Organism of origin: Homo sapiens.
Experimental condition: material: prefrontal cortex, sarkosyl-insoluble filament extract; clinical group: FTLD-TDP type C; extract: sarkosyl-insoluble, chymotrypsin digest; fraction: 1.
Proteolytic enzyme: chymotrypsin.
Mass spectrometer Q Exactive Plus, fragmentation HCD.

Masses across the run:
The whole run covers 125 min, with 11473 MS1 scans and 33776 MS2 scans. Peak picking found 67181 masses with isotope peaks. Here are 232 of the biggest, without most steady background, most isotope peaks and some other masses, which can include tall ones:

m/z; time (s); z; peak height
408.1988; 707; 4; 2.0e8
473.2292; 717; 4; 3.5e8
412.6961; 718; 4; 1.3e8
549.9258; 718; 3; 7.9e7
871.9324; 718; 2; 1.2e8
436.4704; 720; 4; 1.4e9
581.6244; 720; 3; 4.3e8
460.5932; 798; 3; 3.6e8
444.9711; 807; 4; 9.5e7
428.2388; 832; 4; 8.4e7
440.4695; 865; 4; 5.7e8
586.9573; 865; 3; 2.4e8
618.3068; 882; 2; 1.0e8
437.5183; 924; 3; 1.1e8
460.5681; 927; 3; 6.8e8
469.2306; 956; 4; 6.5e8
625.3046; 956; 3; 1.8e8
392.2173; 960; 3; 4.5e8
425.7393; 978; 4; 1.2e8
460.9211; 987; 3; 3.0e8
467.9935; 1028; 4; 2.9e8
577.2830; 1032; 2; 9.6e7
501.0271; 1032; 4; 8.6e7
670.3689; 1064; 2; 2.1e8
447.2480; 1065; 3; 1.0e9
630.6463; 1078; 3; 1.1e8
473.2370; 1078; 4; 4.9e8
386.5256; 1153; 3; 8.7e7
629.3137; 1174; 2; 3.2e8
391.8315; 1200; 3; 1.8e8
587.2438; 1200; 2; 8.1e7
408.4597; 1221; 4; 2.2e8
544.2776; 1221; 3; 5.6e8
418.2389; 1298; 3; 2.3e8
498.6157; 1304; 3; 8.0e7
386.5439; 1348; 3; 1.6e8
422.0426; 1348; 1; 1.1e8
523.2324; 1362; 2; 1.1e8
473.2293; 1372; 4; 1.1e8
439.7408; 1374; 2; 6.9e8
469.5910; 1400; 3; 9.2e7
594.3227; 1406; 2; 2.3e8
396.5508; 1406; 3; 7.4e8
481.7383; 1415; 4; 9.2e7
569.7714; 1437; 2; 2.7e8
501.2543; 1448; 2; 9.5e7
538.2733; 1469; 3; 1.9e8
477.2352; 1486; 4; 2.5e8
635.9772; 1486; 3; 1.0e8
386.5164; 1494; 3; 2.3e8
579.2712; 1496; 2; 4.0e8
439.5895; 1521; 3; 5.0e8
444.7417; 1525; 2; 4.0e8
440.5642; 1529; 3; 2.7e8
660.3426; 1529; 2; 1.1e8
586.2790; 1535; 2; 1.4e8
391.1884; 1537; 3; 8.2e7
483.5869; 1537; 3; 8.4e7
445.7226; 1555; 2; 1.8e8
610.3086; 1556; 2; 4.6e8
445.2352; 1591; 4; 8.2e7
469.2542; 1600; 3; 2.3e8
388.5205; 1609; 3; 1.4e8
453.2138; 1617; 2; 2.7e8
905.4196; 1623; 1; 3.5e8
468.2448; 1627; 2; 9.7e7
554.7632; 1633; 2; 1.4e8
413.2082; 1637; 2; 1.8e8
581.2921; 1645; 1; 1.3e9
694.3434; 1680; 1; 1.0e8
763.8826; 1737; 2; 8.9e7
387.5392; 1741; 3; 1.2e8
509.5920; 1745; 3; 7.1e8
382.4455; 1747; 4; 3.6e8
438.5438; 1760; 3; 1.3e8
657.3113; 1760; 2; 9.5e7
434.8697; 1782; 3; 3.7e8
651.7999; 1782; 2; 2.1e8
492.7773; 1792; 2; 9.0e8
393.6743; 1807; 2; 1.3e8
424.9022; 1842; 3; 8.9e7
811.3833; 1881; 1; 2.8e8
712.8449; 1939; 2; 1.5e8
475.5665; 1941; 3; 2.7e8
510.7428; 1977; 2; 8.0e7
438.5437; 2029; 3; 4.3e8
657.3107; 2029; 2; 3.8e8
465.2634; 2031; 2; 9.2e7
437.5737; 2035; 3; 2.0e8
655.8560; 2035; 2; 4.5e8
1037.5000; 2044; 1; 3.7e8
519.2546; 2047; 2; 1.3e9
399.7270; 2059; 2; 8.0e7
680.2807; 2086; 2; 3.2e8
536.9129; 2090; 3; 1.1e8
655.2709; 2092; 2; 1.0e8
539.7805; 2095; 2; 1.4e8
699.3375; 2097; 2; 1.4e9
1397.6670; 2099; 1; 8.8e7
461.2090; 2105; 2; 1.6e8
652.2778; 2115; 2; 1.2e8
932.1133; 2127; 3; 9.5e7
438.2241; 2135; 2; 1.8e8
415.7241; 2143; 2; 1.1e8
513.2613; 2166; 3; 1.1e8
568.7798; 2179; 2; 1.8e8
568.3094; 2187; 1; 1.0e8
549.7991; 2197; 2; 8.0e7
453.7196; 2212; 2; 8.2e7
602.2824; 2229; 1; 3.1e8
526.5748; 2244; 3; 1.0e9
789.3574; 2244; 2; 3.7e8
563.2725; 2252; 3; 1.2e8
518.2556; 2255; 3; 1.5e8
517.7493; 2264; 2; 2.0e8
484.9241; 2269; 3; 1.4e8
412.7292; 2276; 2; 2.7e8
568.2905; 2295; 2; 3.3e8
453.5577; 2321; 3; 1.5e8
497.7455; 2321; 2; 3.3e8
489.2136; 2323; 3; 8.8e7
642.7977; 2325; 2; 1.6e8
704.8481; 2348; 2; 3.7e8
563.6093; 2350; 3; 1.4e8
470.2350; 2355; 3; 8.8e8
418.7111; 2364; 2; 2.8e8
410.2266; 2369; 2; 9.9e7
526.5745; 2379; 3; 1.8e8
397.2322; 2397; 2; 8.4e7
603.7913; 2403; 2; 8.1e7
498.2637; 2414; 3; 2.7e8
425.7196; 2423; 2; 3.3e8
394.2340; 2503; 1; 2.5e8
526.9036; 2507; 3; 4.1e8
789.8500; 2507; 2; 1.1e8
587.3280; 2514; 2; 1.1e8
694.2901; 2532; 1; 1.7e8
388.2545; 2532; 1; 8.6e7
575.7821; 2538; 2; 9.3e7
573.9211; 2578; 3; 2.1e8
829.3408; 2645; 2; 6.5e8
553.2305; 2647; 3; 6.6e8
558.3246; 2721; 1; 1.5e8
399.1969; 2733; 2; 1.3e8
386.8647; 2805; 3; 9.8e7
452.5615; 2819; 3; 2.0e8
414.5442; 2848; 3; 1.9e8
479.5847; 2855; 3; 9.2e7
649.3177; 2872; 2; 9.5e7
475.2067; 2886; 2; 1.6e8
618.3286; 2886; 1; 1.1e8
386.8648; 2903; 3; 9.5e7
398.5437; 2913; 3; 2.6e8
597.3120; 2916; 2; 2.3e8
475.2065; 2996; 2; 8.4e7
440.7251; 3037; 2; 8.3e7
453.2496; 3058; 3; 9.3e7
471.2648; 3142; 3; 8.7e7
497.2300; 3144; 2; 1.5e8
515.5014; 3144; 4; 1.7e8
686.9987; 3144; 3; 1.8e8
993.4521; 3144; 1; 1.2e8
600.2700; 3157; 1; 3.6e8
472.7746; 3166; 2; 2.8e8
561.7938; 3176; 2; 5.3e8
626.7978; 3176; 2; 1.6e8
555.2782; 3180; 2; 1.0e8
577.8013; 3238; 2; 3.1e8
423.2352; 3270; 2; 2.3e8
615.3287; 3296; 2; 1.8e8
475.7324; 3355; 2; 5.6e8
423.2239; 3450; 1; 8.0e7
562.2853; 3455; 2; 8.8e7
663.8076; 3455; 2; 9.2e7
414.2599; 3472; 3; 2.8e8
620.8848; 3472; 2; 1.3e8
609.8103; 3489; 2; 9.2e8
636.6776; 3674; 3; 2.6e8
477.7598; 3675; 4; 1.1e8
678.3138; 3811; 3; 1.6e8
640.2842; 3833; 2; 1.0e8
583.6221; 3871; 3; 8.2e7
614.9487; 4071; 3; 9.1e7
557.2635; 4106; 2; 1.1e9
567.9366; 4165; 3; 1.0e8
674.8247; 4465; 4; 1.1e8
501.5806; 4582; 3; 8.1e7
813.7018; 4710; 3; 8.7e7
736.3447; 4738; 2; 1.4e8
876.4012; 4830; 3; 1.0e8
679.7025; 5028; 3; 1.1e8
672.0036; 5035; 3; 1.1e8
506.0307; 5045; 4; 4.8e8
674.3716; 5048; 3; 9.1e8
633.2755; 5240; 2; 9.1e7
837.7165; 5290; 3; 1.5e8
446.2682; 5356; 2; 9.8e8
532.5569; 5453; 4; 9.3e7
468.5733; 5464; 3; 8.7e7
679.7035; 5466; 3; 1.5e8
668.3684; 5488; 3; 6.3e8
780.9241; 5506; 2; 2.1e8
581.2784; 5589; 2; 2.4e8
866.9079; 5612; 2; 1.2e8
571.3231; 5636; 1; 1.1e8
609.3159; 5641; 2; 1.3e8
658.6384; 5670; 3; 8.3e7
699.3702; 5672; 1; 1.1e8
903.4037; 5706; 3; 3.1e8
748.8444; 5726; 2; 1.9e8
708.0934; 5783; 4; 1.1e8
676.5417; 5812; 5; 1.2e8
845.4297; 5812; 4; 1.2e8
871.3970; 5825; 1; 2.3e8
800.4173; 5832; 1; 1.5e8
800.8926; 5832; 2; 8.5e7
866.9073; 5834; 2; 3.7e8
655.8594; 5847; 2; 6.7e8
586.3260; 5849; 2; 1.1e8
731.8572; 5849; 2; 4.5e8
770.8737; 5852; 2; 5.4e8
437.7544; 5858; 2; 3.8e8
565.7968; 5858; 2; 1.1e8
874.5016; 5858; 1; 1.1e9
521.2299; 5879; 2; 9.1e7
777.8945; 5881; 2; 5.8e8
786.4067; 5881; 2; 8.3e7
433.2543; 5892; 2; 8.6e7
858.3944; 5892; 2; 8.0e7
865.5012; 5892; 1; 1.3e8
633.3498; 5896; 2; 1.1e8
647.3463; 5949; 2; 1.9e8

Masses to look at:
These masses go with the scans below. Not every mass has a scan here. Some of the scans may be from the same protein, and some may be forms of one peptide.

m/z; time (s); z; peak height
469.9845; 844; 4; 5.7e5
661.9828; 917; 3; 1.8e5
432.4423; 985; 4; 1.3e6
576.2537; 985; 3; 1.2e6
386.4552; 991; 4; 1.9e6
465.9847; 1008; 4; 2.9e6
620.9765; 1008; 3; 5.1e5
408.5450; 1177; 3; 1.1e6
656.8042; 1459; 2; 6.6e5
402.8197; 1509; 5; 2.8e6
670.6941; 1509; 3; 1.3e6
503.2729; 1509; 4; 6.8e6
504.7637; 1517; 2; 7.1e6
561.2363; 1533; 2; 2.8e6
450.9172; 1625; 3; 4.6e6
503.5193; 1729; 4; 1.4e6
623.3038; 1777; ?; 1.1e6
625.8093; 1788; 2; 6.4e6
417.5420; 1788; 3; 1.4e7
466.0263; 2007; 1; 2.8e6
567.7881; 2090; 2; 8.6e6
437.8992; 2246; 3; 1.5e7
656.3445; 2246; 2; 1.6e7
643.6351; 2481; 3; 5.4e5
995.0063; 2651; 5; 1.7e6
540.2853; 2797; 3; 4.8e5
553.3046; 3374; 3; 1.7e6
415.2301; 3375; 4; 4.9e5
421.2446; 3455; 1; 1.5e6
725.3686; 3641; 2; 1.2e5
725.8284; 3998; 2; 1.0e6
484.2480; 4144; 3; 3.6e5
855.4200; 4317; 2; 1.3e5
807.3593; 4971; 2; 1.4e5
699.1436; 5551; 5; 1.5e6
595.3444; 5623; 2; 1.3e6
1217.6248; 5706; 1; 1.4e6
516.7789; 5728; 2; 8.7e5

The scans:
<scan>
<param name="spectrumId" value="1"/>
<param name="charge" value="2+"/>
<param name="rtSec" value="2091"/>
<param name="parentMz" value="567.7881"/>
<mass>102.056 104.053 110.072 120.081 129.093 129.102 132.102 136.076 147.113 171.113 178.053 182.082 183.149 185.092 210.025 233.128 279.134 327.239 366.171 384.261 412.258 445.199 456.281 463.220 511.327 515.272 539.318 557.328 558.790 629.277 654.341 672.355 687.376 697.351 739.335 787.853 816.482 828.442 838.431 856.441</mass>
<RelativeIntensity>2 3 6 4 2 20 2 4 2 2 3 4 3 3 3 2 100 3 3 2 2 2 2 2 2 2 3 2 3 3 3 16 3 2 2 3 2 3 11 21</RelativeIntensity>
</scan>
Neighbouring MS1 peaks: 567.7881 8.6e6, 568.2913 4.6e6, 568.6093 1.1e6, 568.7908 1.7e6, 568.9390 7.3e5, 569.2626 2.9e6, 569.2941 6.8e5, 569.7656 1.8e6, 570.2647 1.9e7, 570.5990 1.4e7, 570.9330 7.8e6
Plausible peptides:
  KVVETDPSPY: 0.99
Protein: Transitional endoplasmic reticulum ATPase (VCP, P55072)
Assignments:
ion	m/z
Imm-E	102.06
Imm-Y	136.08
y1	182.08
int(PS)	185.09
y2	279.13
b3	327.24
y3	366.17
b4	456.28
y4	463.22
b5-H2O	539.32
b5	557.33
p-H2O++	558.79
b6-H2O	654.34
b6	672.36
a8	828.44
b8-H2O	838.43
b8	856.44

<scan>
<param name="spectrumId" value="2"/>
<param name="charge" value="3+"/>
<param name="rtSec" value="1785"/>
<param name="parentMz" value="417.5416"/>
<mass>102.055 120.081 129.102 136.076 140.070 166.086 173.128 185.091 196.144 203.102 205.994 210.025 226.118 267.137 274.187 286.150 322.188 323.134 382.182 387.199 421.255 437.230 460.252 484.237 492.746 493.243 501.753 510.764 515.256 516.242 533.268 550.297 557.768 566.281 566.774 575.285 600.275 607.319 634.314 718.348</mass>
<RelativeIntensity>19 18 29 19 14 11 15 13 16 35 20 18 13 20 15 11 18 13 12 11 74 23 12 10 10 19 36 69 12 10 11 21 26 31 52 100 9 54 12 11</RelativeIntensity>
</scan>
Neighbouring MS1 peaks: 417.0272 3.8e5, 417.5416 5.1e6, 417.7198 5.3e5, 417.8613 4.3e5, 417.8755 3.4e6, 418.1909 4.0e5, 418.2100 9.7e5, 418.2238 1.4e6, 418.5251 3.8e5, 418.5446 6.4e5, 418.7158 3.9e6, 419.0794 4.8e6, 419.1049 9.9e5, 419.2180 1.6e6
Plausible peptides:
  TEREQGEVRF: 0.99
Protein: Ubiquitin carboxyl-terminal hydrolase isozyme L1 (UCHL1, P09936)
Assignments:
ion	m/z
Imm-E	102.06
Imm-F	120.08
y1	166.09
a2	203.10
y4-NH3++	267.14
int(ER)	286.15
y2	322.19
b3	387.20
y3	421.26
y8++	510.76
b4	516.24
y4-NH3	533.27
y4	550.30
y9-H2O++	566.28
y9-NH3++	566.77
y9++	575.29
y5	607.32
y6-NH3	718.35

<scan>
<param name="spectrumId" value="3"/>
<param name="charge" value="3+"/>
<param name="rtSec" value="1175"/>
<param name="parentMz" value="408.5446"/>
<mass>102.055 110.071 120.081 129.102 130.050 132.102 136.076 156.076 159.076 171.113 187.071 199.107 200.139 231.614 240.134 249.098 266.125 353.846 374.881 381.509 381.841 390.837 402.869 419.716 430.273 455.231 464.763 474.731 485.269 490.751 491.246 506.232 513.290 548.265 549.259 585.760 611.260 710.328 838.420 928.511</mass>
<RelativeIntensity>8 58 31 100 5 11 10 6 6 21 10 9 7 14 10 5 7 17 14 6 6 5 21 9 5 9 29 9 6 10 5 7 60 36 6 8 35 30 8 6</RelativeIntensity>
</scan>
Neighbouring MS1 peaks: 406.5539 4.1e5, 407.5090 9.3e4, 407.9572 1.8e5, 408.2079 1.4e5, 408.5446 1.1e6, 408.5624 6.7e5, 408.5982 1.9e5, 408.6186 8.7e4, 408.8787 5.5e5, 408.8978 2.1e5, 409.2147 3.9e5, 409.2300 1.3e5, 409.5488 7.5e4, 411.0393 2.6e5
Plausible peptides:
  KDAAKVC[+57.0215]REF: 0.99
Protein: Ubiquitin carboxyl-terminal hydrolase isozyme L1 (UCHL1, P09936)
Assignments:
ion	m/z
Imm-E	102.06
Imm-F	120.08
p-NH3+++	402.87
y6++	419.72
y7++	455.23
y8++	490.75
y9++	548.27
y4	611.26
y5	710.33
y6	838.42

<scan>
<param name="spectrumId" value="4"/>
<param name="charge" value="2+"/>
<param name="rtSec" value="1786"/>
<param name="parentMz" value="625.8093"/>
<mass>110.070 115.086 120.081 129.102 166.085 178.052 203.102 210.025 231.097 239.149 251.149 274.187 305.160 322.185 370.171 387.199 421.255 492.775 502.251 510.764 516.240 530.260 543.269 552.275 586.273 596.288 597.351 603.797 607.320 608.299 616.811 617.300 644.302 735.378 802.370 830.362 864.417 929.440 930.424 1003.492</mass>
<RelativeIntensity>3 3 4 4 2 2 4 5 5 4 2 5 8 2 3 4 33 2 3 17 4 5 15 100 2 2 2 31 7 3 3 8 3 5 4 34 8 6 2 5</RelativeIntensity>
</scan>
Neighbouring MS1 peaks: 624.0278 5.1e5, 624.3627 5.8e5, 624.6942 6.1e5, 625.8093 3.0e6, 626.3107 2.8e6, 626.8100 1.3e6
The same neutral mass as scan 2, at another charge and at about the same time. Recurring here: that scan's b3, b4, y1, y2, y3, y5 and y8++.
Plausible peptides:
  TEREQGEVRF: 0.99
Protein: Ubiquitin carboxyl-terminal hydrolase isozyme L1 (UCHL1, P09936)
Assignments:
ion	m/z
Imm-F	120.08
y1	166.09
a2	203.10
b2	231.10
y2-NH3	305.16
y2	322.19
b3-NH3	370.17
b3	387.20
y3	421.26
y8-NH3++	502.25
y8++	510.76
b4	516.24
b9++	543.27
y5	607.32
p-NH3++	617.30
b5	644.30
y6	735.38
a7	802.37
b7	830.36
y7	864.42
b8	929.44
y8-NH3	1003.49

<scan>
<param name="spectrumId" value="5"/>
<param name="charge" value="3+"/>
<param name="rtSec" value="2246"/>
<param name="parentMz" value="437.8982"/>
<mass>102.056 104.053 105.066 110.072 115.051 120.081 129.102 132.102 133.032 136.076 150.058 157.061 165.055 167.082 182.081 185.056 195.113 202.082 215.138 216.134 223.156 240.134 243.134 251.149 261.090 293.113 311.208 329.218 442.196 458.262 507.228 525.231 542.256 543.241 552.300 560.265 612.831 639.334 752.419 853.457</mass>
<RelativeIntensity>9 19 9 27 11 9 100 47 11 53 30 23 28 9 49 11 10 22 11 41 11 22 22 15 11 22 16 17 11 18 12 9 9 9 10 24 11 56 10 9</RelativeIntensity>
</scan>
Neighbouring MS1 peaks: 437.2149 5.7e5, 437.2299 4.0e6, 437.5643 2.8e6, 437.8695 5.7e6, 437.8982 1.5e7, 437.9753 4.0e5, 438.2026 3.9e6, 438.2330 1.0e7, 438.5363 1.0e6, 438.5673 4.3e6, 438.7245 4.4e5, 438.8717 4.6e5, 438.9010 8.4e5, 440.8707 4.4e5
Plausible peptides:
  SNEKTISKLEY: 0.99
Protein: Acylphosphatase-2 (ACYP2, P14621)
Assignments:
ion	m/z
Imm-E	102.06
Imm-Y	136.08
y1	182.08
b2-NH3	185.06
b2	202.08
y2-H2O	293.11
int(ISK-H2O)	311.21
int(ISK)	329.22
b4-NH3	442.20
int(SKLE)	458.26
b5-H2O	542.26
b5-NH3	543.24
y4	552.30
b5	560.27
y10++	612.83
y5	639.33
y6	752.42
y7	853.46

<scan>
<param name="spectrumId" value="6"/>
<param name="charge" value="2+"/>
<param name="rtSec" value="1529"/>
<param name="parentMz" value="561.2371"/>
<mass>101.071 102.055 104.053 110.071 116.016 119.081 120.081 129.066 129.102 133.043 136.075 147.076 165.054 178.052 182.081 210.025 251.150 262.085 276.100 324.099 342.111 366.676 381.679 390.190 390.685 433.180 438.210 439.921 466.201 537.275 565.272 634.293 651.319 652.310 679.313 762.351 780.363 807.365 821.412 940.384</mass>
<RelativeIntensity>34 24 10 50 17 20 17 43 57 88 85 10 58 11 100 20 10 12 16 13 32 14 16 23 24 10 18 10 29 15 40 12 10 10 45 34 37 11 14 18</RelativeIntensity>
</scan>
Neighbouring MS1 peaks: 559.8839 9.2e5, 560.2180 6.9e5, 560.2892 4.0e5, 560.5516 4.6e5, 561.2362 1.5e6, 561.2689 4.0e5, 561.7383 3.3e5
Plausible peptides:
  GAEAHVNTC[+57.0215]Y: 0.99
Protein: MOB kinase activator 3B (MOB3B, Q86TA1) (or a close relative)
Assignments:
ion	m/z
a2	101.07
Imm-E	102.06
Imm-H	110.07
b2	129.07
Imm-C(cam)	133.04
Imm-Y	136.08
y1	182.08
int(TC[+57.0215])	262.09
y2-H2O	324.10
y2	342.11
b8-H2O++	381.68
b8++	390.69
a5	438.21
b5	466.20
a6	537.28
b6	565.27
a7	651.32
b7	679.31
b8-H2O	762.35
b8	780.36
b9	940.38

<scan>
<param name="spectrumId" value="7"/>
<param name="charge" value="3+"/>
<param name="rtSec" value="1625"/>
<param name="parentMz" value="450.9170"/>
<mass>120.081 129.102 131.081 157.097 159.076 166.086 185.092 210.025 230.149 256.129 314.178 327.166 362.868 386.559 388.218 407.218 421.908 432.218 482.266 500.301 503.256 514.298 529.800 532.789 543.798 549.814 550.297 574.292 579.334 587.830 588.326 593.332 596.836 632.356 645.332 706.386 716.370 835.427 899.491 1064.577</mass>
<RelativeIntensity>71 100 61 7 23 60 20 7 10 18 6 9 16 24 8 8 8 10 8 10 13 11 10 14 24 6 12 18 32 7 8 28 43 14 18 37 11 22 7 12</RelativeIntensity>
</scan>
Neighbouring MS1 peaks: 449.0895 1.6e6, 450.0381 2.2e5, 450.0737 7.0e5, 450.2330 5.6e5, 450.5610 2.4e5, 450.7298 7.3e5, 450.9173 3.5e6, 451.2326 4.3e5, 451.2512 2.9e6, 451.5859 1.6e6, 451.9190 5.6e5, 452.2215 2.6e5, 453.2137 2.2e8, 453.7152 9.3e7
Plausible peptides:
  SAKTKEGVREVF: 0.99
Protein: Rho-related GTP-binding protein RhoB (RHOB, P62745) (or a close relative)
Assignments:
ion	m/z
Imm-F	120.08
int(GV-CO)	129.10
a2	131.08
int(GV)	157.10
b2	159.08
y1	166.09
int(KT)	230.15
b6-H2O++	314.18
b4	388.22
y11+++	421.91
y8++	482.27
y9++	532.79
b10++	543.80
y4	550.30
y10-H2O++	587.83
y10-NH3++	588.33
b11++	593.33
y10++	596.84
y11++	632.36
y6	706.39
y7	835.43
y9	1064.58

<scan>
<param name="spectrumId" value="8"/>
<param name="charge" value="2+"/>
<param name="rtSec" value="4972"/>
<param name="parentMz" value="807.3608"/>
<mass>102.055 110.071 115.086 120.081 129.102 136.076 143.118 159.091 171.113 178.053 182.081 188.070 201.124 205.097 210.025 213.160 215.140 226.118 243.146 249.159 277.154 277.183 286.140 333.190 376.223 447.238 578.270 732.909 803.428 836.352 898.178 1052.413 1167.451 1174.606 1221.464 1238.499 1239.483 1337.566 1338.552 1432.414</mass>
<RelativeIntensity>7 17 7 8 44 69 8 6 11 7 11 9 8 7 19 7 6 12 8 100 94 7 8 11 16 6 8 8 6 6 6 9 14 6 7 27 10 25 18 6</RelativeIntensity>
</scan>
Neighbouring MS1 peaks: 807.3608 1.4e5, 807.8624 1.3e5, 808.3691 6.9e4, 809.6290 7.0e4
Plausible peptides:
  YLVADSEEEMNKW: 0.99
Protein: GRB2-associated-binding protein 1 (GAB1, Q13480)
Assignments:
ion	m/z
Imm-E	102.06
Imm-Y	136.08
int(VA-CO)	143.12
Imm-W	159.09
int(VA)	171.11
y1	205.10
int(LV)	213.16
int(NK)	243.15
a2	249.16
b2	277.15
int(VAD)	286.14
y2	333.19
b3	376.22
y3	447.24
y4	578.27
y6	836.35
y9	1167.45
y10-NH3	1221.46
y10	1238.50
y11	1337.57

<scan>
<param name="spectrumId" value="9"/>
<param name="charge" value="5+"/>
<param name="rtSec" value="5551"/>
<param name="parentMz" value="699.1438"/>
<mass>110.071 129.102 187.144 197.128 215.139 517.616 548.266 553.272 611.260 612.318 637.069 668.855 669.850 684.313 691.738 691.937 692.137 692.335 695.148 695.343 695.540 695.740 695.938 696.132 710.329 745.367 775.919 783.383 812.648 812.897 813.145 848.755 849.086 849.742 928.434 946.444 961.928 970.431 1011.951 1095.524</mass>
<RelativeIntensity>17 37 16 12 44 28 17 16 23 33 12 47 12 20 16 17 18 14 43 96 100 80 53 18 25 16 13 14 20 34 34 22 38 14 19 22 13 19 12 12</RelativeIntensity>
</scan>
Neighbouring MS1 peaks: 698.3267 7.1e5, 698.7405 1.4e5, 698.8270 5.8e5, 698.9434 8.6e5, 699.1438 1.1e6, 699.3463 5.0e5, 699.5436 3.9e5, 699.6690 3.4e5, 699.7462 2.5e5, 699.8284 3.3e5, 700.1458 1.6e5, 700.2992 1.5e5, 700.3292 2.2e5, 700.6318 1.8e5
Plausible peptides:
  ELDGRMPFPVNHGASSEDTLLKDAAKVC[+57.0215]REF with an M+2 precursor: 0.90
Protein: Ubiquitin carboxyl-terminal hydrolase isozyme L1 (UCHL1, P09936)
Assignments:
ion	m/z
Imm-H	110.07
int(PV)	197.13
a2	215.14
y13+++	517.62
y9++	548.27
b5-H2O	553.27
y4	611.26
y10++	612.32
y11++	668.86
b6-H2O	684.31
p-H2O^5	695.15
p-NH3^5	695.34
p-NH3^5 13C	695.54
p-NH3^5 13C2	695.74
p-NH3^5 13C3	695.94
y5	710.33
y20+++	745.37
y13++	775.92
y21+++	783.38
y23+++	848.76
y23+++ 13C	849.09
b8-H2O	928.43
b8	946.44
b18-NH3++	961.93
b18++	970.43
b19-H2O++	1011.95
y9	1095.52

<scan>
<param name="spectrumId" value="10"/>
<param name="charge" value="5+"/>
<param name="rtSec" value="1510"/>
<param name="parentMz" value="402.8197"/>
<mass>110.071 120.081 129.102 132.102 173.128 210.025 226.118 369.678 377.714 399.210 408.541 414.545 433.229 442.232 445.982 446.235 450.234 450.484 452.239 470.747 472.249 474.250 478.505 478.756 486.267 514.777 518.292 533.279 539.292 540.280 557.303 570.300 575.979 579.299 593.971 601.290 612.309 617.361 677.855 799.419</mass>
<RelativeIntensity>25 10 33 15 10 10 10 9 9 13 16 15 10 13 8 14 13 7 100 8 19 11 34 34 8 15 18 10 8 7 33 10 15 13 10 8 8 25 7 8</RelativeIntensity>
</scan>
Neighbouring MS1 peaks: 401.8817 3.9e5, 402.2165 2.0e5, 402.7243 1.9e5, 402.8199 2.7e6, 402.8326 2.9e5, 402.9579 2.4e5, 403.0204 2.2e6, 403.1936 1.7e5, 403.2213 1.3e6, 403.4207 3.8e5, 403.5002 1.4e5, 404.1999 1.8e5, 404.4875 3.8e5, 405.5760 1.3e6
Plausible peptides:
  VANKKDLRSDEHVRTEL: 0.99
Protein: Rho-related GTP-binding protein RhoB (RHOB, P62745)
Assignments:
ion	m/z
Imm-H	110.07
y1	132.10
y6++	377.71
y10+++	414.55
y7-H2O++	433.23
y7++	442.23
y11+++	452.24
int(DLRS)	472.25
int(NKKD)	486.27
y4	518.29
y13+++	533.28
y14+++	575.98
y10-H2O++	612.31
y5	617.36
y11++	677.86
y13++	799.42

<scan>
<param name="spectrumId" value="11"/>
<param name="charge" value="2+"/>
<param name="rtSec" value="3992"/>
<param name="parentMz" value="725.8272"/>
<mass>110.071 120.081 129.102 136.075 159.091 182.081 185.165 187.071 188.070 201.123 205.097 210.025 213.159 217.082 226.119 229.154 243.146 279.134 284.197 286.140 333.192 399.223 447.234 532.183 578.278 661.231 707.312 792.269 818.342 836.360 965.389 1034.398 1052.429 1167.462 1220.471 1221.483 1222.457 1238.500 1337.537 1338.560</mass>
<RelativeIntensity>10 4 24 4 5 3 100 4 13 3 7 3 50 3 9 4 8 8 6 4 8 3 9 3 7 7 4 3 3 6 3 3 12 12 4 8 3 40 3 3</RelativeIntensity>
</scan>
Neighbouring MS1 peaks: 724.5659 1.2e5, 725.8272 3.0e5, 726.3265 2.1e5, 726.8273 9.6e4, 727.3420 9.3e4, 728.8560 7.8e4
Compared with scan 8, the neutral mass is about 163.07 Da lighter. The peaks in common include scan 8's y1, y2, y3, y4, y6, y9 and y10. Shifted by that mass: scan 8's b3 to 213.16 (b2 here).
Plausible peptides:
  LVADSEEEMNKW: 0.99
Protein: GRB2-associated-binding protein 1 (GAB1, Q13480)
Assignments:
ion	m/z
Imm-W	159.09
a2	185.17
int(AD)	187.07
y1	205.10
b2	213.16
int(SE)	217.08
int(NK)	243.15
b3	284.20
int(VAD)	286.14
y2	333.19
b4	399.22
y3	447.23
y4	578.28
y5	707.31
y6-H2O	818.34
y6	836.36
y8	1052.43
y9	1167.46
y10-NH3	1221.48
y10	1238.50

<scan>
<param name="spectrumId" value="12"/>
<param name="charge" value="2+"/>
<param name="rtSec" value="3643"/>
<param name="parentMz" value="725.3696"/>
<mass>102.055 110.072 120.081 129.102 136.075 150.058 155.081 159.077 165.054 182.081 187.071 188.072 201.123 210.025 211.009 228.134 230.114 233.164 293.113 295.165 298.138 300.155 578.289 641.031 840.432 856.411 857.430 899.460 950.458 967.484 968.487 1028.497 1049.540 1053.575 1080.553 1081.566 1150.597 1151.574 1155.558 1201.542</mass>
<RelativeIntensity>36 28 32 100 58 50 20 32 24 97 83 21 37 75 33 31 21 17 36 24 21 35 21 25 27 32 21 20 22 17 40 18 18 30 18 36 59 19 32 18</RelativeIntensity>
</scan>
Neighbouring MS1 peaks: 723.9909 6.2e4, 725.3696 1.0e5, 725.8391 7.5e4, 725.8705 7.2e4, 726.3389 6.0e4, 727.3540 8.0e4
Plausible peptides:
  DAITVDRQQQLY: 0.98
Protein: Matrix metalloproteinase-28 (MMP28, Q9H239)
Assignments:
ion	m/z
Imm-Y	136.08
a2	159.08
y1	182.08
b2	187.07
y2	295.17
b3	300.16
b10++	578.29
b8	899.46
y7	950.46
y8	1049.54
y9	1150.60
b10	1155.56

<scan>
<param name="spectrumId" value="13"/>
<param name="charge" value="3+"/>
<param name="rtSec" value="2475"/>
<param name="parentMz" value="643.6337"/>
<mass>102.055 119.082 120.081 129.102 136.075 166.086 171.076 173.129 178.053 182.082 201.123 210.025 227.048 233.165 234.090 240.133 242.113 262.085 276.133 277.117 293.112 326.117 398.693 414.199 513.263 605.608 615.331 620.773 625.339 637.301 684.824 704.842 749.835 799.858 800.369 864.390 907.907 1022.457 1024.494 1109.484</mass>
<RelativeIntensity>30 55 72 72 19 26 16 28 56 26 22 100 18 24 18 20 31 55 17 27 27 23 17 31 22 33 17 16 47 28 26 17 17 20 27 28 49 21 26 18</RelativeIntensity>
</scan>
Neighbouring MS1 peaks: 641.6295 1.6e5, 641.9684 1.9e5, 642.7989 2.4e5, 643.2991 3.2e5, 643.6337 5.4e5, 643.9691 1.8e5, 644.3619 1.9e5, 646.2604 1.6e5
Plausible peptides:
  LSETEKMSPEDRAKC[+57.0215]F with an M+1 precursor: 0.99
Protein: Ubiquitin carboxyl-terminal hydrolase isozyme L1 (UCHL1, P09936)
Assignments:
ion	m/z
Imm-E	102.06
Imm-F	120.08
y1	166.09
a2	173.13
b2	201.12
y2	326.12
y6++	398.69
y15+++	605.61
y10++	620.77
p-H2O+++	637.30
y11++	684.82
y14++	864.39
y15++	907.91

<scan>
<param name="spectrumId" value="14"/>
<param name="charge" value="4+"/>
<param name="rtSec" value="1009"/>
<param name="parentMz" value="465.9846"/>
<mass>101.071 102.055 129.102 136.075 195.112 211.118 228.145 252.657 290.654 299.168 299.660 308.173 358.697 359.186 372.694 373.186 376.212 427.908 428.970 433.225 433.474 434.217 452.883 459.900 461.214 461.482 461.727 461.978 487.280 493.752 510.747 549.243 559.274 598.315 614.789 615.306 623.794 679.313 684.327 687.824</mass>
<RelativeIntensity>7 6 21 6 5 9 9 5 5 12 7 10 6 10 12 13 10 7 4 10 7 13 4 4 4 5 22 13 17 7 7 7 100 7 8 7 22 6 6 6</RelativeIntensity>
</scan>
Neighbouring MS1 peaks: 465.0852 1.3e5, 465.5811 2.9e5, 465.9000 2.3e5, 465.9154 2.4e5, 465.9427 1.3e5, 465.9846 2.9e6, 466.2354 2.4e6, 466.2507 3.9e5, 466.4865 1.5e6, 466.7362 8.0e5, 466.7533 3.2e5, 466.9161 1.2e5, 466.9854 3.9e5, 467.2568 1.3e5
Plausible peptides:
  ARMKQEPVRTDDGRAM: 0.99
Protein: Rho-related GTP-binding protein RhoB (RHOB, P62745)
Assignments:
ion	m/z
Imm-Q	101.07
Imm-E	102.06
b2-NH3	211.12
b2	228.15
b5-H2O++	299.17
b5-NH3++	299.66
b5++	308.17
b3	359.19
b6++	372.69
y10+++	373.19
y4	434.22
y8++	461.21
p-H2O++++	461.48
p-NH3++++	461.73
p-NH3++++ 13C	461.98
b4	487.28
y9++	510.75
y5	549.24
y10++	559.27
b5-NH3	598.32
y11-H2O++	614.79
y11++	623.79
y12-NH3++	679.31
int(PVRTDD)	684.33
y12++	687.82

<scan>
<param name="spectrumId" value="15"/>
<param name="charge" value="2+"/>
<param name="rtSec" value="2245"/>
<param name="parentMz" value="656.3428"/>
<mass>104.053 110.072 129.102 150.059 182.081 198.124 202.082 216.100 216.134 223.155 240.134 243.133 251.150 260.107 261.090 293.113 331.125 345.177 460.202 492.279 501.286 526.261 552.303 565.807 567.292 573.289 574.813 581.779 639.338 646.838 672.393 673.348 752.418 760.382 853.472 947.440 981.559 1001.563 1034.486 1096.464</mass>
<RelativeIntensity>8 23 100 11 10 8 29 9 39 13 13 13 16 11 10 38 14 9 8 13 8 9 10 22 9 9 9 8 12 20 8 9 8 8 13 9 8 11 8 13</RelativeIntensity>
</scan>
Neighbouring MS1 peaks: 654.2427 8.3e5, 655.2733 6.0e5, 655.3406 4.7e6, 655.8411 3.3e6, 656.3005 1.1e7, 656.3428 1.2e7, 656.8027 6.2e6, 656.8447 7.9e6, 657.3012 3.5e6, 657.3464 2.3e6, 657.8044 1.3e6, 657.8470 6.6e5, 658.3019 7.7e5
The same neutral mass as scan 5, at another charge and at about the same time. The peaks in common include scan 5's b2, y1, y4, y5, y6 and y7.
Plausible peptides:
  SNEKTISKLEY: 0.99
Protein: Acylphosphatase-2 (ACYP2, P14621)
Assignments:
ion	m/z
y1	182.08
b2	202.08
y2-H2O	293.11
b3	331.13
b9-H2O++	492.28
b9++	501.29
y4	552.30
b10++	565.81
y5	639.34
b6	673.35
y6	752.42
b7	760.38
y7	853.47
y8	981.56
b9	1001.56

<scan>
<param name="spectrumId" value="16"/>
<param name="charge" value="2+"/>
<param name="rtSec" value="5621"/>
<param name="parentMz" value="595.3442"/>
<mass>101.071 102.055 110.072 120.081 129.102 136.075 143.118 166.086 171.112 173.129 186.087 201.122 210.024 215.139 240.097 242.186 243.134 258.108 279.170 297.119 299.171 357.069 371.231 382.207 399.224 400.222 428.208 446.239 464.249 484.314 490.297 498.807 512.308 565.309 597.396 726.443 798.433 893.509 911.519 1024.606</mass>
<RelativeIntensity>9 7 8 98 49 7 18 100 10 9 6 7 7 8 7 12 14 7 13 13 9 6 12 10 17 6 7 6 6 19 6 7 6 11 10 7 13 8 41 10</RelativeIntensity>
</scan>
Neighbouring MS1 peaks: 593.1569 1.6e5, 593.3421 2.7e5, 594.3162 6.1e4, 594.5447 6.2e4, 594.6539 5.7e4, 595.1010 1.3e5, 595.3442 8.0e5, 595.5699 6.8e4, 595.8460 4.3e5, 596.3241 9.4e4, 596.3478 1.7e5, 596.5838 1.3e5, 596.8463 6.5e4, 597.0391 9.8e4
Plausible peptides:
  LKEILEQGLF: 0.99
Protein: Protein HTATIP2 (HTATIP2, Q9BUP3)
Assignments:
ion	m/z
Imm-Q	101.07
Imm-E	102.06
Imm-F	120.08
int(GL-CO)	143.12
y1	166.09
int(GL)	171.11
int(QG)	186.09
int(EI-CO)	215.14
int(EQ-H2O)	240.10
b2	242.19
int(EI)	243.13
int(EQ)	258.11
y2	279.17
int(QGL)	299.17
b3	371.23
y4-H2O	446.24
y4	464.25
b4	484.31
b5	597.40
b6	726.44
b8-H2O	893.51
b8	911.52
b9	1024.61

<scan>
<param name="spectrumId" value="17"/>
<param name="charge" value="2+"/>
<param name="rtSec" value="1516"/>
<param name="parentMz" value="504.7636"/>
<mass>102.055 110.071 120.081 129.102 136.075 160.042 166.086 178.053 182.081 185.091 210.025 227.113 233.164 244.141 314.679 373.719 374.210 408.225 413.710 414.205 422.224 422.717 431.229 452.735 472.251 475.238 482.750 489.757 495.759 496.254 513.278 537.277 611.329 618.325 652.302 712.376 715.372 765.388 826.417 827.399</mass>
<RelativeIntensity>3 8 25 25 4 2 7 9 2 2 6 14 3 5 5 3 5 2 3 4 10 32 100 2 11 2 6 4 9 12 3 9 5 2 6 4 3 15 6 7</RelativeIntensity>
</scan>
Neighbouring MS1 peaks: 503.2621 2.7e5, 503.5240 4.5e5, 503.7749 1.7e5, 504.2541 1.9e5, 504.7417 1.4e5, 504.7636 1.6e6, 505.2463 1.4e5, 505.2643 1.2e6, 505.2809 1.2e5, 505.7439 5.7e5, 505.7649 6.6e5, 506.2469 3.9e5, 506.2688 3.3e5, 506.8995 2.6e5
Plausible peptides:
  SRIDRTNF: 0.99
Protein: Acylphosphatase-2 (ACYP2, P14621)
Assignments:
ion	m/z
Imm-F	120.08
y1	166.09
b2-NH3	227.11
b2	244.14
b5++	314.68
b7-NH3++	413.71
b7++	422.22
y7-NH3++	452.74
b4	472.25
p-H2O++	495.76
p-NH3++	496.25
y4	537.28
b5-NH3	611.33
y5	652.30
b6-NH3	712.38
y6	765.39
b7-NH3	826.42

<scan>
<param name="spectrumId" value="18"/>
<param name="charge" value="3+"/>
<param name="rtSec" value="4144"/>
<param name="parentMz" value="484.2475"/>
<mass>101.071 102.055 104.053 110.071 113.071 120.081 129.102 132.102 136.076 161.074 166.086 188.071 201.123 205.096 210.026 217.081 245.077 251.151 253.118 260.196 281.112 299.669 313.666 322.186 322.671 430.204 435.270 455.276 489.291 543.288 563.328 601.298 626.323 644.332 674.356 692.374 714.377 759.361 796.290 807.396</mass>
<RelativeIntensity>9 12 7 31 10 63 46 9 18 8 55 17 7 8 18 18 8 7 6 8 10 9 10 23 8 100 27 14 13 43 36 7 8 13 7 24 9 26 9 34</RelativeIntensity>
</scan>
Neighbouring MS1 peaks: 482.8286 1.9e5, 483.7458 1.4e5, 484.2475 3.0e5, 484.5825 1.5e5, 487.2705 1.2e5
Plausible peptides:
  RGTDLTDEQIRF: 0.99
Protein: RNA-binding protein 12B (RBM12B, Q8IXT5)
Assignments:
ion	m/z
Imm-Q	101.07
Imm-E	102.06
Imm-F	120.08
y1	166.09
int(TD)	217.08
int(DE)	245.08
b6-H2O++	313.67
y2	322.19
b6++	322.67
b4	430.20
y3	435.27
b5	543.29
y4	563.33
b6-H2O	626.32
b6	644.33
y5-H2O	674.36
y5	692.37
b7	759.36
y6	807.40

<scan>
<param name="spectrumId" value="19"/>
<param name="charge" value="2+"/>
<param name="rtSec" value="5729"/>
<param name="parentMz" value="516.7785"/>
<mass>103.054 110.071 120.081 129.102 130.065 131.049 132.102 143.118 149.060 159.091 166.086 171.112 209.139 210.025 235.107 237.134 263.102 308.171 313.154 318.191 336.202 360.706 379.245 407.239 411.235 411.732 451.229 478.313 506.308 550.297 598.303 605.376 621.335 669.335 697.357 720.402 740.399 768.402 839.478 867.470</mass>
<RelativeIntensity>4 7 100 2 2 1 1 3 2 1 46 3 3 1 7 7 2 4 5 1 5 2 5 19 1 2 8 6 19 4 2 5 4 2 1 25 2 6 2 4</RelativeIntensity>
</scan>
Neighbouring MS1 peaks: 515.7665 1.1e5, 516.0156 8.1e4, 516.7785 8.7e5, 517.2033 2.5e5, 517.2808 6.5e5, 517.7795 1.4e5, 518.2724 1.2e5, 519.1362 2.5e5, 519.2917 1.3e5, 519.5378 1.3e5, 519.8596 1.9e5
Plausible peptides:
  VAVHVVDFF: 0.95
Protein: MOB kinase activator 3B (MOB3B, Q86TA1) (or a close relative)
Assignments:
ion	m/z
Imm-H	110.07
Imm-F	120.08
a2	143.12
y1	166.09
b2	171.11
int(VH-CO)	209.14
int(DF-CO)	235.11
int(VH)	237.13
int(DF)	263.10
int(AVH)	308.17
y2	313.15
int(VHV)	336.20
b7++	360.71
a4	379.25
b4	407.24
int(HVVD)	451.23
a5	478.31
b5	506.31
b6	605.38
b7	720.40
a8	839.48
b8	867.47

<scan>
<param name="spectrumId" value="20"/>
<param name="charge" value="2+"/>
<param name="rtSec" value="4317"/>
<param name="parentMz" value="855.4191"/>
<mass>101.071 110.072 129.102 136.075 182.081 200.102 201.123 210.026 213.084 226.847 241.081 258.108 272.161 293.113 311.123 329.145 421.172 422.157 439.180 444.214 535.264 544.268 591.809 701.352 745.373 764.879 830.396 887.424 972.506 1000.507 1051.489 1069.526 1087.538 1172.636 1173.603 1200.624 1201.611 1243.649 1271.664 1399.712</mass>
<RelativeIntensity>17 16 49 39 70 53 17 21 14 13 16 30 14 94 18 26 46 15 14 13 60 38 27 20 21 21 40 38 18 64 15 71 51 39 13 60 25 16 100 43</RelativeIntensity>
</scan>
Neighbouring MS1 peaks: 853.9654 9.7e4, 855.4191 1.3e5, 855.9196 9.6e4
Plausible peptides:
  RQVSTEEGLSLAQEY: 0.99
Protein: GTP-binding protein Rit2 (RIT2, Q99578)
Assignments:
ion	m/z
Imm-Q	101.07
Imm-Y	136.08
y1	182.08
int(AQ)	200.10
int(LS)	201.12
int(QE)	258.11
int(SLA)	272.16
y2-H2O	293.11
y2	311.12
int(AQE)	329.15
y3-H2O	421.17
y3-NH3	422.16
y3	439.18
b8++	444.21
b10-H2O++	535.26
b10++	544.27
b11-H2O++	591.81
b6	701.35
b14++	764.88
b7	830.40
b8	887.42
a9	972.51
b9	1000.51
b10-H2O	1069.53
b10	1087.54
b11	1200.62
b12	1271.66
b13	1399.71

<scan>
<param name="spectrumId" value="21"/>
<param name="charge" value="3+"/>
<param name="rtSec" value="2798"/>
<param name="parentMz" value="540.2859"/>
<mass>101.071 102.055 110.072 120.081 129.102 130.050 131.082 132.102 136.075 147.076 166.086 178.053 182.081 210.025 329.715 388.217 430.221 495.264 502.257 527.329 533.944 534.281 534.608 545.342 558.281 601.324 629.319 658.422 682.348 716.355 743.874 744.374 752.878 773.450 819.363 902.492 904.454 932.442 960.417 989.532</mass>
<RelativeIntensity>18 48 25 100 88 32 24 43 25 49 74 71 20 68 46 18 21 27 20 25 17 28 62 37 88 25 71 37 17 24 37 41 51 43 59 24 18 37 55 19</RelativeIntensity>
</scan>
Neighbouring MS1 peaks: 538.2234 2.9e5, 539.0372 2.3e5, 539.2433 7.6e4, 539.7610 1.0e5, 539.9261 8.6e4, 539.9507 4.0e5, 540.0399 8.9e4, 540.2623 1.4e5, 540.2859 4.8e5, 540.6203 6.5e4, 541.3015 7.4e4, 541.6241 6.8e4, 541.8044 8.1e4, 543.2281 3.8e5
Plausible peptides: no confident match

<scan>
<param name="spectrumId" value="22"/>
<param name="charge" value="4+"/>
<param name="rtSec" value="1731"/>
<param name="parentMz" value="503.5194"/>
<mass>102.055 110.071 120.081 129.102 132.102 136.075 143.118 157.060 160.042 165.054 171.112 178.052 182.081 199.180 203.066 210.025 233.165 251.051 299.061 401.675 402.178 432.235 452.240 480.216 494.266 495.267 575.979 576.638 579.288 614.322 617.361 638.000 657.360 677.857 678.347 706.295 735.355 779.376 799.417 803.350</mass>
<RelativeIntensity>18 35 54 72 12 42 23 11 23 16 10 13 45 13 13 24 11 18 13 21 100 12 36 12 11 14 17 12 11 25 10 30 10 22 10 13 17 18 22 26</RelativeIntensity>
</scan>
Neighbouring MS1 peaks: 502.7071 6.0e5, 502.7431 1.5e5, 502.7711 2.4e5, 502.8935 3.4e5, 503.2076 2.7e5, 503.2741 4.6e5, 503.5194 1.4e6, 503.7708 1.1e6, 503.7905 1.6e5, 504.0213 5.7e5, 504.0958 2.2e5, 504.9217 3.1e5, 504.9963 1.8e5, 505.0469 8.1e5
Against scan 10, this peptide measures about 0.99 Da heavier. The peaks in common include scan 10's y1, y5, y11++, y11+++, y13++ and y14+++.
Plausible peptides:
  VAN[+0.9840]KKDLRSDEHVRTEL: 0.85
  none of these: 0.15
Protein: Rho-related GTP-binding protein RhoB (RHOB, P62745)
Assignments:
ion	m/z
Imm-E	102.06
Imm-H	110.07
y1	132.10
a2	143.12
b2	171.11
y14++++	432.24
y11+++	452.24
y14+++	575.98
y15+++	614.32
y5	617.36
y16+++	638.00
b6	657.36
y11++	677.86
y13++	799.42

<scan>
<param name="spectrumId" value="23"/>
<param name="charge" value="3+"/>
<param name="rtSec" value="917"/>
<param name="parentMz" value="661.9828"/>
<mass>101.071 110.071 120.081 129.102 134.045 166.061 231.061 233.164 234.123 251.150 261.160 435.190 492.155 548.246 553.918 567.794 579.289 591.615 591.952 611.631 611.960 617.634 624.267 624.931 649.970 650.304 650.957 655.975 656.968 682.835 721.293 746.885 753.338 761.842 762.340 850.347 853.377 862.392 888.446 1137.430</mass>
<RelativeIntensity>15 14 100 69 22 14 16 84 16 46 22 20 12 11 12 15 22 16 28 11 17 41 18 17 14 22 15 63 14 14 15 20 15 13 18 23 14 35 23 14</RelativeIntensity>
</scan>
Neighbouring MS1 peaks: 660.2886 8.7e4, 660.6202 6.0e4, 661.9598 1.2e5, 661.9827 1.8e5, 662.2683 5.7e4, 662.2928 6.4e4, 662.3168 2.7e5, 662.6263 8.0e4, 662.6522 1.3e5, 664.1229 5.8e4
Plausible peptides:
  FLSRKNTGTEETKQDDD: 0.90
Protein: Guanylate cyclase soluble subunit beta-1 (GUCY1B1, Q02153)
Assignments:
ion	m/z
Imm-Q	101.07
Imm-F	120.08
y1	134.05
y2-H2O	231.06
a2	233.16
b2	261.16
y4	492.16
b10++	567.79
p-H2O+++	655.98
b12++	682.84
y6	721.29
b13++	746.89
y7	850.35
y15-H2O++	853.38
y15++	862.39
y10	1137.43

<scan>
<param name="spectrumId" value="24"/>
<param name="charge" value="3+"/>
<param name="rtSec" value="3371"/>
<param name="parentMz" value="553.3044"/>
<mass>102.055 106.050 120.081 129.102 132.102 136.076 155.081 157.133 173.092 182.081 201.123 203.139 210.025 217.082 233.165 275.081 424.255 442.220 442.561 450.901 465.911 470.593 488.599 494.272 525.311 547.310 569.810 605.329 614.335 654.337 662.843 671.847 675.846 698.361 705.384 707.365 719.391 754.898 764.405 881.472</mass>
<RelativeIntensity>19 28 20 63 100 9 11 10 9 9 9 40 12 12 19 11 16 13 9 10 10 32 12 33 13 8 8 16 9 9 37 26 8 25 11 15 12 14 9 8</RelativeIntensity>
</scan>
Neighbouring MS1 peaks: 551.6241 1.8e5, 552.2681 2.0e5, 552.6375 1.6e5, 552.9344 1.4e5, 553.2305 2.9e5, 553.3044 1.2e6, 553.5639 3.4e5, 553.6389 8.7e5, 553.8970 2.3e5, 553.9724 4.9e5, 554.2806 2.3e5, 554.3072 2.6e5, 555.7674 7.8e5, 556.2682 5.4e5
Plausible peptides:
  EAKIKDVDEKADIAL: 0.90
Protein: Serine protease HTRA1 (HTRA1, Q92743)
Assignments:
ion	m/z
a1	102.06
y1	132.10
a2	173.09
y2	203.14
b4-H2O	424.26
p-H2O+++	547.31
b10-H2O++	569.81
b11-H2O++	605.33
b11++	614.34
b12-H2O++	662.84
b12++	671.85
b13-H2O++	719.39
b14-H2O++	754.90
b8-H2O	881.47

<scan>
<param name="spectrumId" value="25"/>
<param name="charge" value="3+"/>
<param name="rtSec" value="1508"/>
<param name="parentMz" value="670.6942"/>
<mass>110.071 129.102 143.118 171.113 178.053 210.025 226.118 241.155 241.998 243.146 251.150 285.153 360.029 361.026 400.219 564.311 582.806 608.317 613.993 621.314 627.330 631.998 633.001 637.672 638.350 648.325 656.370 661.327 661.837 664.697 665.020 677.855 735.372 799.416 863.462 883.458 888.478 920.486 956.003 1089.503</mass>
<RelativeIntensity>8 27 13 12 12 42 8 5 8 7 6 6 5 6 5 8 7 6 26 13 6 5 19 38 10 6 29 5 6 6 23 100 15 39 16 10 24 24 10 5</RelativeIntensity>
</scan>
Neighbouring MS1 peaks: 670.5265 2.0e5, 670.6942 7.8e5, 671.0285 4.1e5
Compared with scan 22, this peptide measures about 0.99 Da lighter. Recurring here: that scan's b2, y11++ and y13++. Shifted by that mass, divided by the ion's charge: that scan's b6 to 656.37, y15+++ to 613.99, y16+++ to 637.67.
Plausible peptides:
  VANKKDLRSDEHVRTEL: 0.99
Protein: Rho-related GTP-binding protein RhoB (RHOB, P62745)
Assignments:
ion	m/z
Imm-H	110.07
a2	143.12
b2	171.11
int(NK)	243.15
b3	285.15
b10++	564.31
y15+++	613.99
y10++	621.31
y16+++	637.67
b6	656.37
p-NH3+++	665.02
y11++	677.86
y12++	735.37
y13++	799.42
y14++	863.46
y7	883.46
y15++	920.49
y16++	956.00

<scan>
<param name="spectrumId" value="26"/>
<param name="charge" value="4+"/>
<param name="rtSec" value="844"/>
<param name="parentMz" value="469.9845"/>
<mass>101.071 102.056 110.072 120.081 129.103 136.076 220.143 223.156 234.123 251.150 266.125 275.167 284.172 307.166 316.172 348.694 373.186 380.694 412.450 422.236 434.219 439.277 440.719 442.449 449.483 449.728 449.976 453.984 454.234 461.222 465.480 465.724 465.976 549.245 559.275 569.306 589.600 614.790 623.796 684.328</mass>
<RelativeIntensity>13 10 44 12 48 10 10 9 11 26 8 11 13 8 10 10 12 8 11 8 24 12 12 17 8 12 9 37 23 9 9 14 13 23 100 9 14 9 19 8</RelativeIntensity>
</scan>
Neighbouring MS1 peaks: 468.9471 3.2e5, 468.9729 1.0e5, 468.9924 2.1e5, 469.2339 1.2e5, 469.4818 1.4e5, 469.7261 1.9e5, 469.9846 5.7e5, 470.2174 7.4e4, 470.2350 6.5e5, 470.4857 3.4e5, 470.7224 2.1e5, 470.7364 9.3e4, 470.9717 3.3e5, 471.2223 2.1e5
Relative to scan 14, the neutral mass is about 16.00 Da heavier. Recurring here: scan 14's y4, y5, y8++, y10++, y10+++ and y11++. Shifted by that mass, divided by the ion's charge: scan 14's b5++ to 316.17, b6++ to 380.69.
Plausible peptides:
  ARM[+15.9949]KQEPVRTDDGRAM: 0.90
Protein: Rho-related GTP-binding protein RhoB (RHOB, P62745)
Assignments:
ion	m/z
Imm-Q	101.07
Imm-E	102.06
y5-H2O++	266.13
b5-H2O++	307.17
b5++	316.17
y10+++	373.19
b6++	380.69
y4	434.22
b4-CH4SO	439.28
p-CH4SO++++	453.98
int(QEPV)	454.23
y8++	461.22
p-H2O++++	465.48
p-NH3++++	465.72
p-NH3++++ 13C	465.98
y5	549.25
y10++	559.28
int(PVRTD)	569.31
y11-H2O++	614.79
y11++	623.80
int(PVRTDD)	684.33

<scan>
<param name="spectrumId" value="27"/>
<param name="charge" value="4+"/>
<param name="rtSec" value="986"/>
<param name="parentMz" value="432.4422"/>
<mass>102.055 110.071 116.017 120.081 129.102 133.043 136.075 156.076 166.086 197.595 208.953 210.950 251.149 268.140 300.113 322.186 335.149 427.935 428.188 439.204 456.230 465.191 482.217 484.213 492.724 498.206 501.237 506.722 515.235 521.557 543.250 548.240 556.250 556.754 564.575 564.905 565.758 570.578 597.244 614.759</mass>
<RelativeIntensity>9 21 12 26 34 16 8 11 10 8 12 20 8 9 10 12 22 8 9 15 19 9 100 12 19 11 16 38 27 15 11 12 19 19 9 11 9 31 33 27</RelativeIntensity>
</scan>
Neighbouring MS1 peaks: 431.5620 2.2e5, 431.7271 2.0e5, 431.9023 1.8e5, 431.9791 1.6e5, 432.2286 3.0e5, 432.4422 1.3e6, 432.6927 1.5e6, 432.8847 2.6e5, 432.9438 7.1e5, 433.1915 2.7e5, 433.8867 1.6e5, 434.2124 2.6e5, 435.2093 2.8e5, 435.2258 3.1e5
Plausible peptides:
  QRGNC[+57.0215]ARGETDC[+57.0215]RF: 0.99
Protein: Muscleblind-like protein 2 (MBNL2, Q5VZF2)
Assignments:
ion	m/z
Imm-E	102.06
Imm-F	120.08
Imm-C(cam)	133.04
y1	166.09
b2-NH3	268.14
y2	322.19
b6-H2O++	335.15
p-H2O++++	427.94
p-NH3++++	428.19
b4-NH3	439.20
b4	456.23
y3-NH3	465.19
y3	482.22
b9-NH3++	506.72
b9++	515.24
y9++	556.25
b10-H2O++	556.75
b10++	565.76
y4	597.24
b11-NH3++	614.76

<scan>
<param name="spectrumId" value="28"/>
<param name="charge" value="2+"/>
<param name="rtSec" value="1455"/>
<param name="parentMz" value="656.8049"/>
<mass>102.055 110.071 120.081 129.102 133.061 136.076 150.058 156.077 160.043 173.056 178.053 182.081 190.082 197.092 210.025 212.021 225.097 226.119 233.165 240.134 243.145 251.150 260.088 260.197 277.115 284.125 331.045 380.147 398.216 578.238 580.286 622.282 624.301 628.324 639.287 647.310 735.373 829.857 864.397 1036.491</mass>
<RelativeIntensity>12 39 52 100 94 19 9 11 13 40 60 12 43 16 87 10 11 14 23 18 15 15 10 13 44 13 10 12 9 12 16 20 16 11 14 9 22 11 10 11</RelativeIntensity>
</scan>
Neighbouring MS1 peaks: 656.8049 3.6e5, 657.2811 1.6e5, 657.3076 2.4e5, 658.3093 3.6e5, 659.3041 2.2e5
Plausible peptides:
  NKSEYIETASGN: 0.99
Protein: Dynactin subunit 5 (DCTN5, Q9BTE1)
Assignments:
ion	m/z
Imm-E	102.06
y1	133.06
Imm-Y	136.08
y2-NH3	173.06
y2	190.08
b2-NH3	226.12
b2	243.15
y3-NH3	260.09
y3	277.12
int(SEY)	380.15
y6	578.24
b5	622.28
b6	735.37
b9	1036.49

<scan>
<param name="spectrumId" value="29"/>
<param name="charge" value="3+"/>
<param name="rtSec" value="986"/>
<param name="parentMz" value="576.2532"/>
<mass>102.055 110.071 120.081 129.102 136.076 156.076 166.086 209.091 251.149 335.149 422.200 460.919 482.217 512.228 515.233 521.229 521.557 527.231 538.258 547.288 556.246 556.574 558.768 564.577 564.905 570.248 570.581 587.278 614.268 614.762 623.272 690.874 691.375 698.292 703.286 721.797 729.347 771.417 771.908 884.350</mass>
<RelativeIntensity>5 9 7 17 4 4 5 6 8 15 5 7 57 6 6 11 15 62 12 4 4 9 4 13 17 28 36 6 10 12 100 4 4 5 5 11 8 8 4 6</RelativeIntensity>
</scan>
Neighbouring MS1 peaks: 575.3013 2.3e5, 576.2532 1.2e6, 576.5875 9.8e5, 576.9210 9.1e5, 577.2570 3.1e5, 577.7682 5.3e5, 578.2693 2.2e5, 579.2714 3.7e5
The same neutral mass as scan 27, at another charge and at about the same time. The peaks in common include scan 27's b9++, y1, y3 and y9++.
Plausible peptides:
  QRGNC[+57.0215]ARGETDC[+57.0215]RF: 0.99
Protein: Muscleblind-like protein 2 (MBNL2, Q5VZF2)
Assignments:
ion	m/z
Imm-E	102.06
Imm-F	120.08
y1	166.09
b6-H2O++	335.15
b7++	422.20
y3	482.22
b9++	515.23
y9++	556.25
p-H2O+++	570.25
p-NH3+++	570.58
b11-H2O++	614.27
b11-NH3++	614.76
b11++	623.27
y5	698.29
b12++	703.29
y12++	721.80
y7	884.35

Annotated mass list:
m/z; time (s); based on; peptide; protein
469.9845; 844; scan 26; ARM[+15.9949]KQEPVRTDDGRAM; RHOB
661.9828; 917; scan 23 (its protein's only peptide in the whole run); FLSRKNTGTEETKQDDD; GUCY1B1 (rests on one peptide)
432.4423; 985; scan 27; QRGNC[+57.0215]ARGETDC[+57.0215]RF; MBNL2
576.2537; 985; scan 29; QRGNC[+57.0215]ARGETDC[+57.0215]RF; MBNL2
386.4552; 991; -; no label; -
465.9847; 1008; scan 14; ARMKQEPVRTDDGRAM; RHOB
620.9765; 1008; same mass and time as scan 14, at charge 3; ARMKQEPVRTDDGRAM; RHOB
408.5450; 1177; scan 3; KDAAKVC[+57.0215]REF; UCHL1
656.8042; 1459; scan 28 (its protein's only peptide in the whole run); NKSEYIETASGN; DCTN5 (rests on one peptide)
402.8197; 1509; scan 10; VANKKDLRSDEHVRTEL; RHOB
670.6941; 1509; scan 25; VANKKDLRSDEHVRTEL; RHOB
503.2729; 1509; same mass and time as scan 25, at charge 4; VANKKDLRSDEHVRTEL; RHOB
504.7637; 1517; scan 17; SRIDRTNF; ACYP2
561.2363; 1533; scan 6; GAEAHVNTC[+57.0215]Y; MOB3B (or a close relative)
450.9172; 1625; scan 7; SAKTKEGVREVF; RHOB (or a close relative)
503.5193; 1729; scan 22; VAN[+0.9840]KKDLRSDEHVRTEL; RHOB
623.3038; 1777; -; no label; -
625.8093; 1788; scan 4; TEREQGEVRF; UCHL1
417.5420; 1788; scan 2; TEREQGEVRF; UCHL1
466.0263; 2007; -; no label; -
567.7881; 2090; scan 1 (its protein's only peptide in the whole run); KVVETDPSPY; VCP (rests on one peptide)
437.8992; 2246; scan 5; SNEKTISKLEY; ACYP2
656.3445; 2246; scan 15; SNEKTISKLEY; ACYP2
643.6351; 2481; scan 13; LSETEKMSPEDRAKC[+57.0215]F with an M+1 precursor; UCHL1
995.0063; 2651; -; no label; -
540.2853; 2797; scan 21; no label; -
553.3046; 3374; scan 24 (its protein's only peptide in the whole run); EAKIKDVDEKADIAL; HTRA1 (rests on one peptide)
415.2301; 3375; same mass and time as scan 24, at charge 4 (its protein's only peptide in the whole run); EAKIKDVDEKADIAL; HTRA1 (rests on one peptide)
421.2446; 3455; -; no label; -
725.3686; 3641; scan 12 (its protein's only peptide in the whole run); DAITVDRQQQLY; MMP28 (rests on one peptide)
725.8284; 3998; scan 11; LVADSEEEMNKW; GAB1
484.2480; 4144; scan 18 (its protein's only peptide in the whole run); RGTDLTDEQIRF; RBM12B (rests on one peptide)
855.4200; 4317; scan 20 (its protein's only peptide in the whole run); RQVSTEEGLSLAQEY; RIT2 (rests on one peptide)
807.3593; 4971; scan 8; YLVADSEEEMNKW; GAB1
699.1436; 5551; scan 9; ELDGRMPFPVNHGASSEDTLLKDAAKVC[+57.0215]REF with an M+2 precursor; UCHL1
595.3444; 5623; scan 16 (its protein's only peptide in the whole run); LKEILEQGLF; HTATIP2 (rests on one peptide)
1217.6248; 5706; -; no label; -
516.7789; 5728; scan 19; VAVHVVDFF; MOB3B (or a close relative)

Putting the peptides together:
- Scans 2, 3, 4, 9 and 13: 4 peptides of Ubiquitin carboxyl-terminal hydrolase isozyme L1 (UCHL1, P09936). These scans cover residues 118-133 and 174-214 of its 223 residues.
- Scans 5, 15 and 17: 2 peptides of Acylphosphatase-2 (ACYP2, P14621). These scans cover residues 74-92 of its 99 residues.
- Scans 6 and 19: 2 peptides of MOB kinase activator 3B (MOB3B, Q86TA1). These scans cover residues 60-68 and 177-186 of its 216 residues. Each could also come from a close relative.
- Scans 7, 10, 14, 22, 25 and 26: 3 peptides of Rho-related GTP-binding protein RhoB (RHOB, P62745). These scans cover residues 115-147 and 160-171 of its 196 residues. 1 of the peptides could also come from a close relative.
- Scans 8 and 11: 2 peptides of GRB2-associated-binding protein 1 (GAB1, Q13480). These scans cover residues 95-107 of its 694 residues.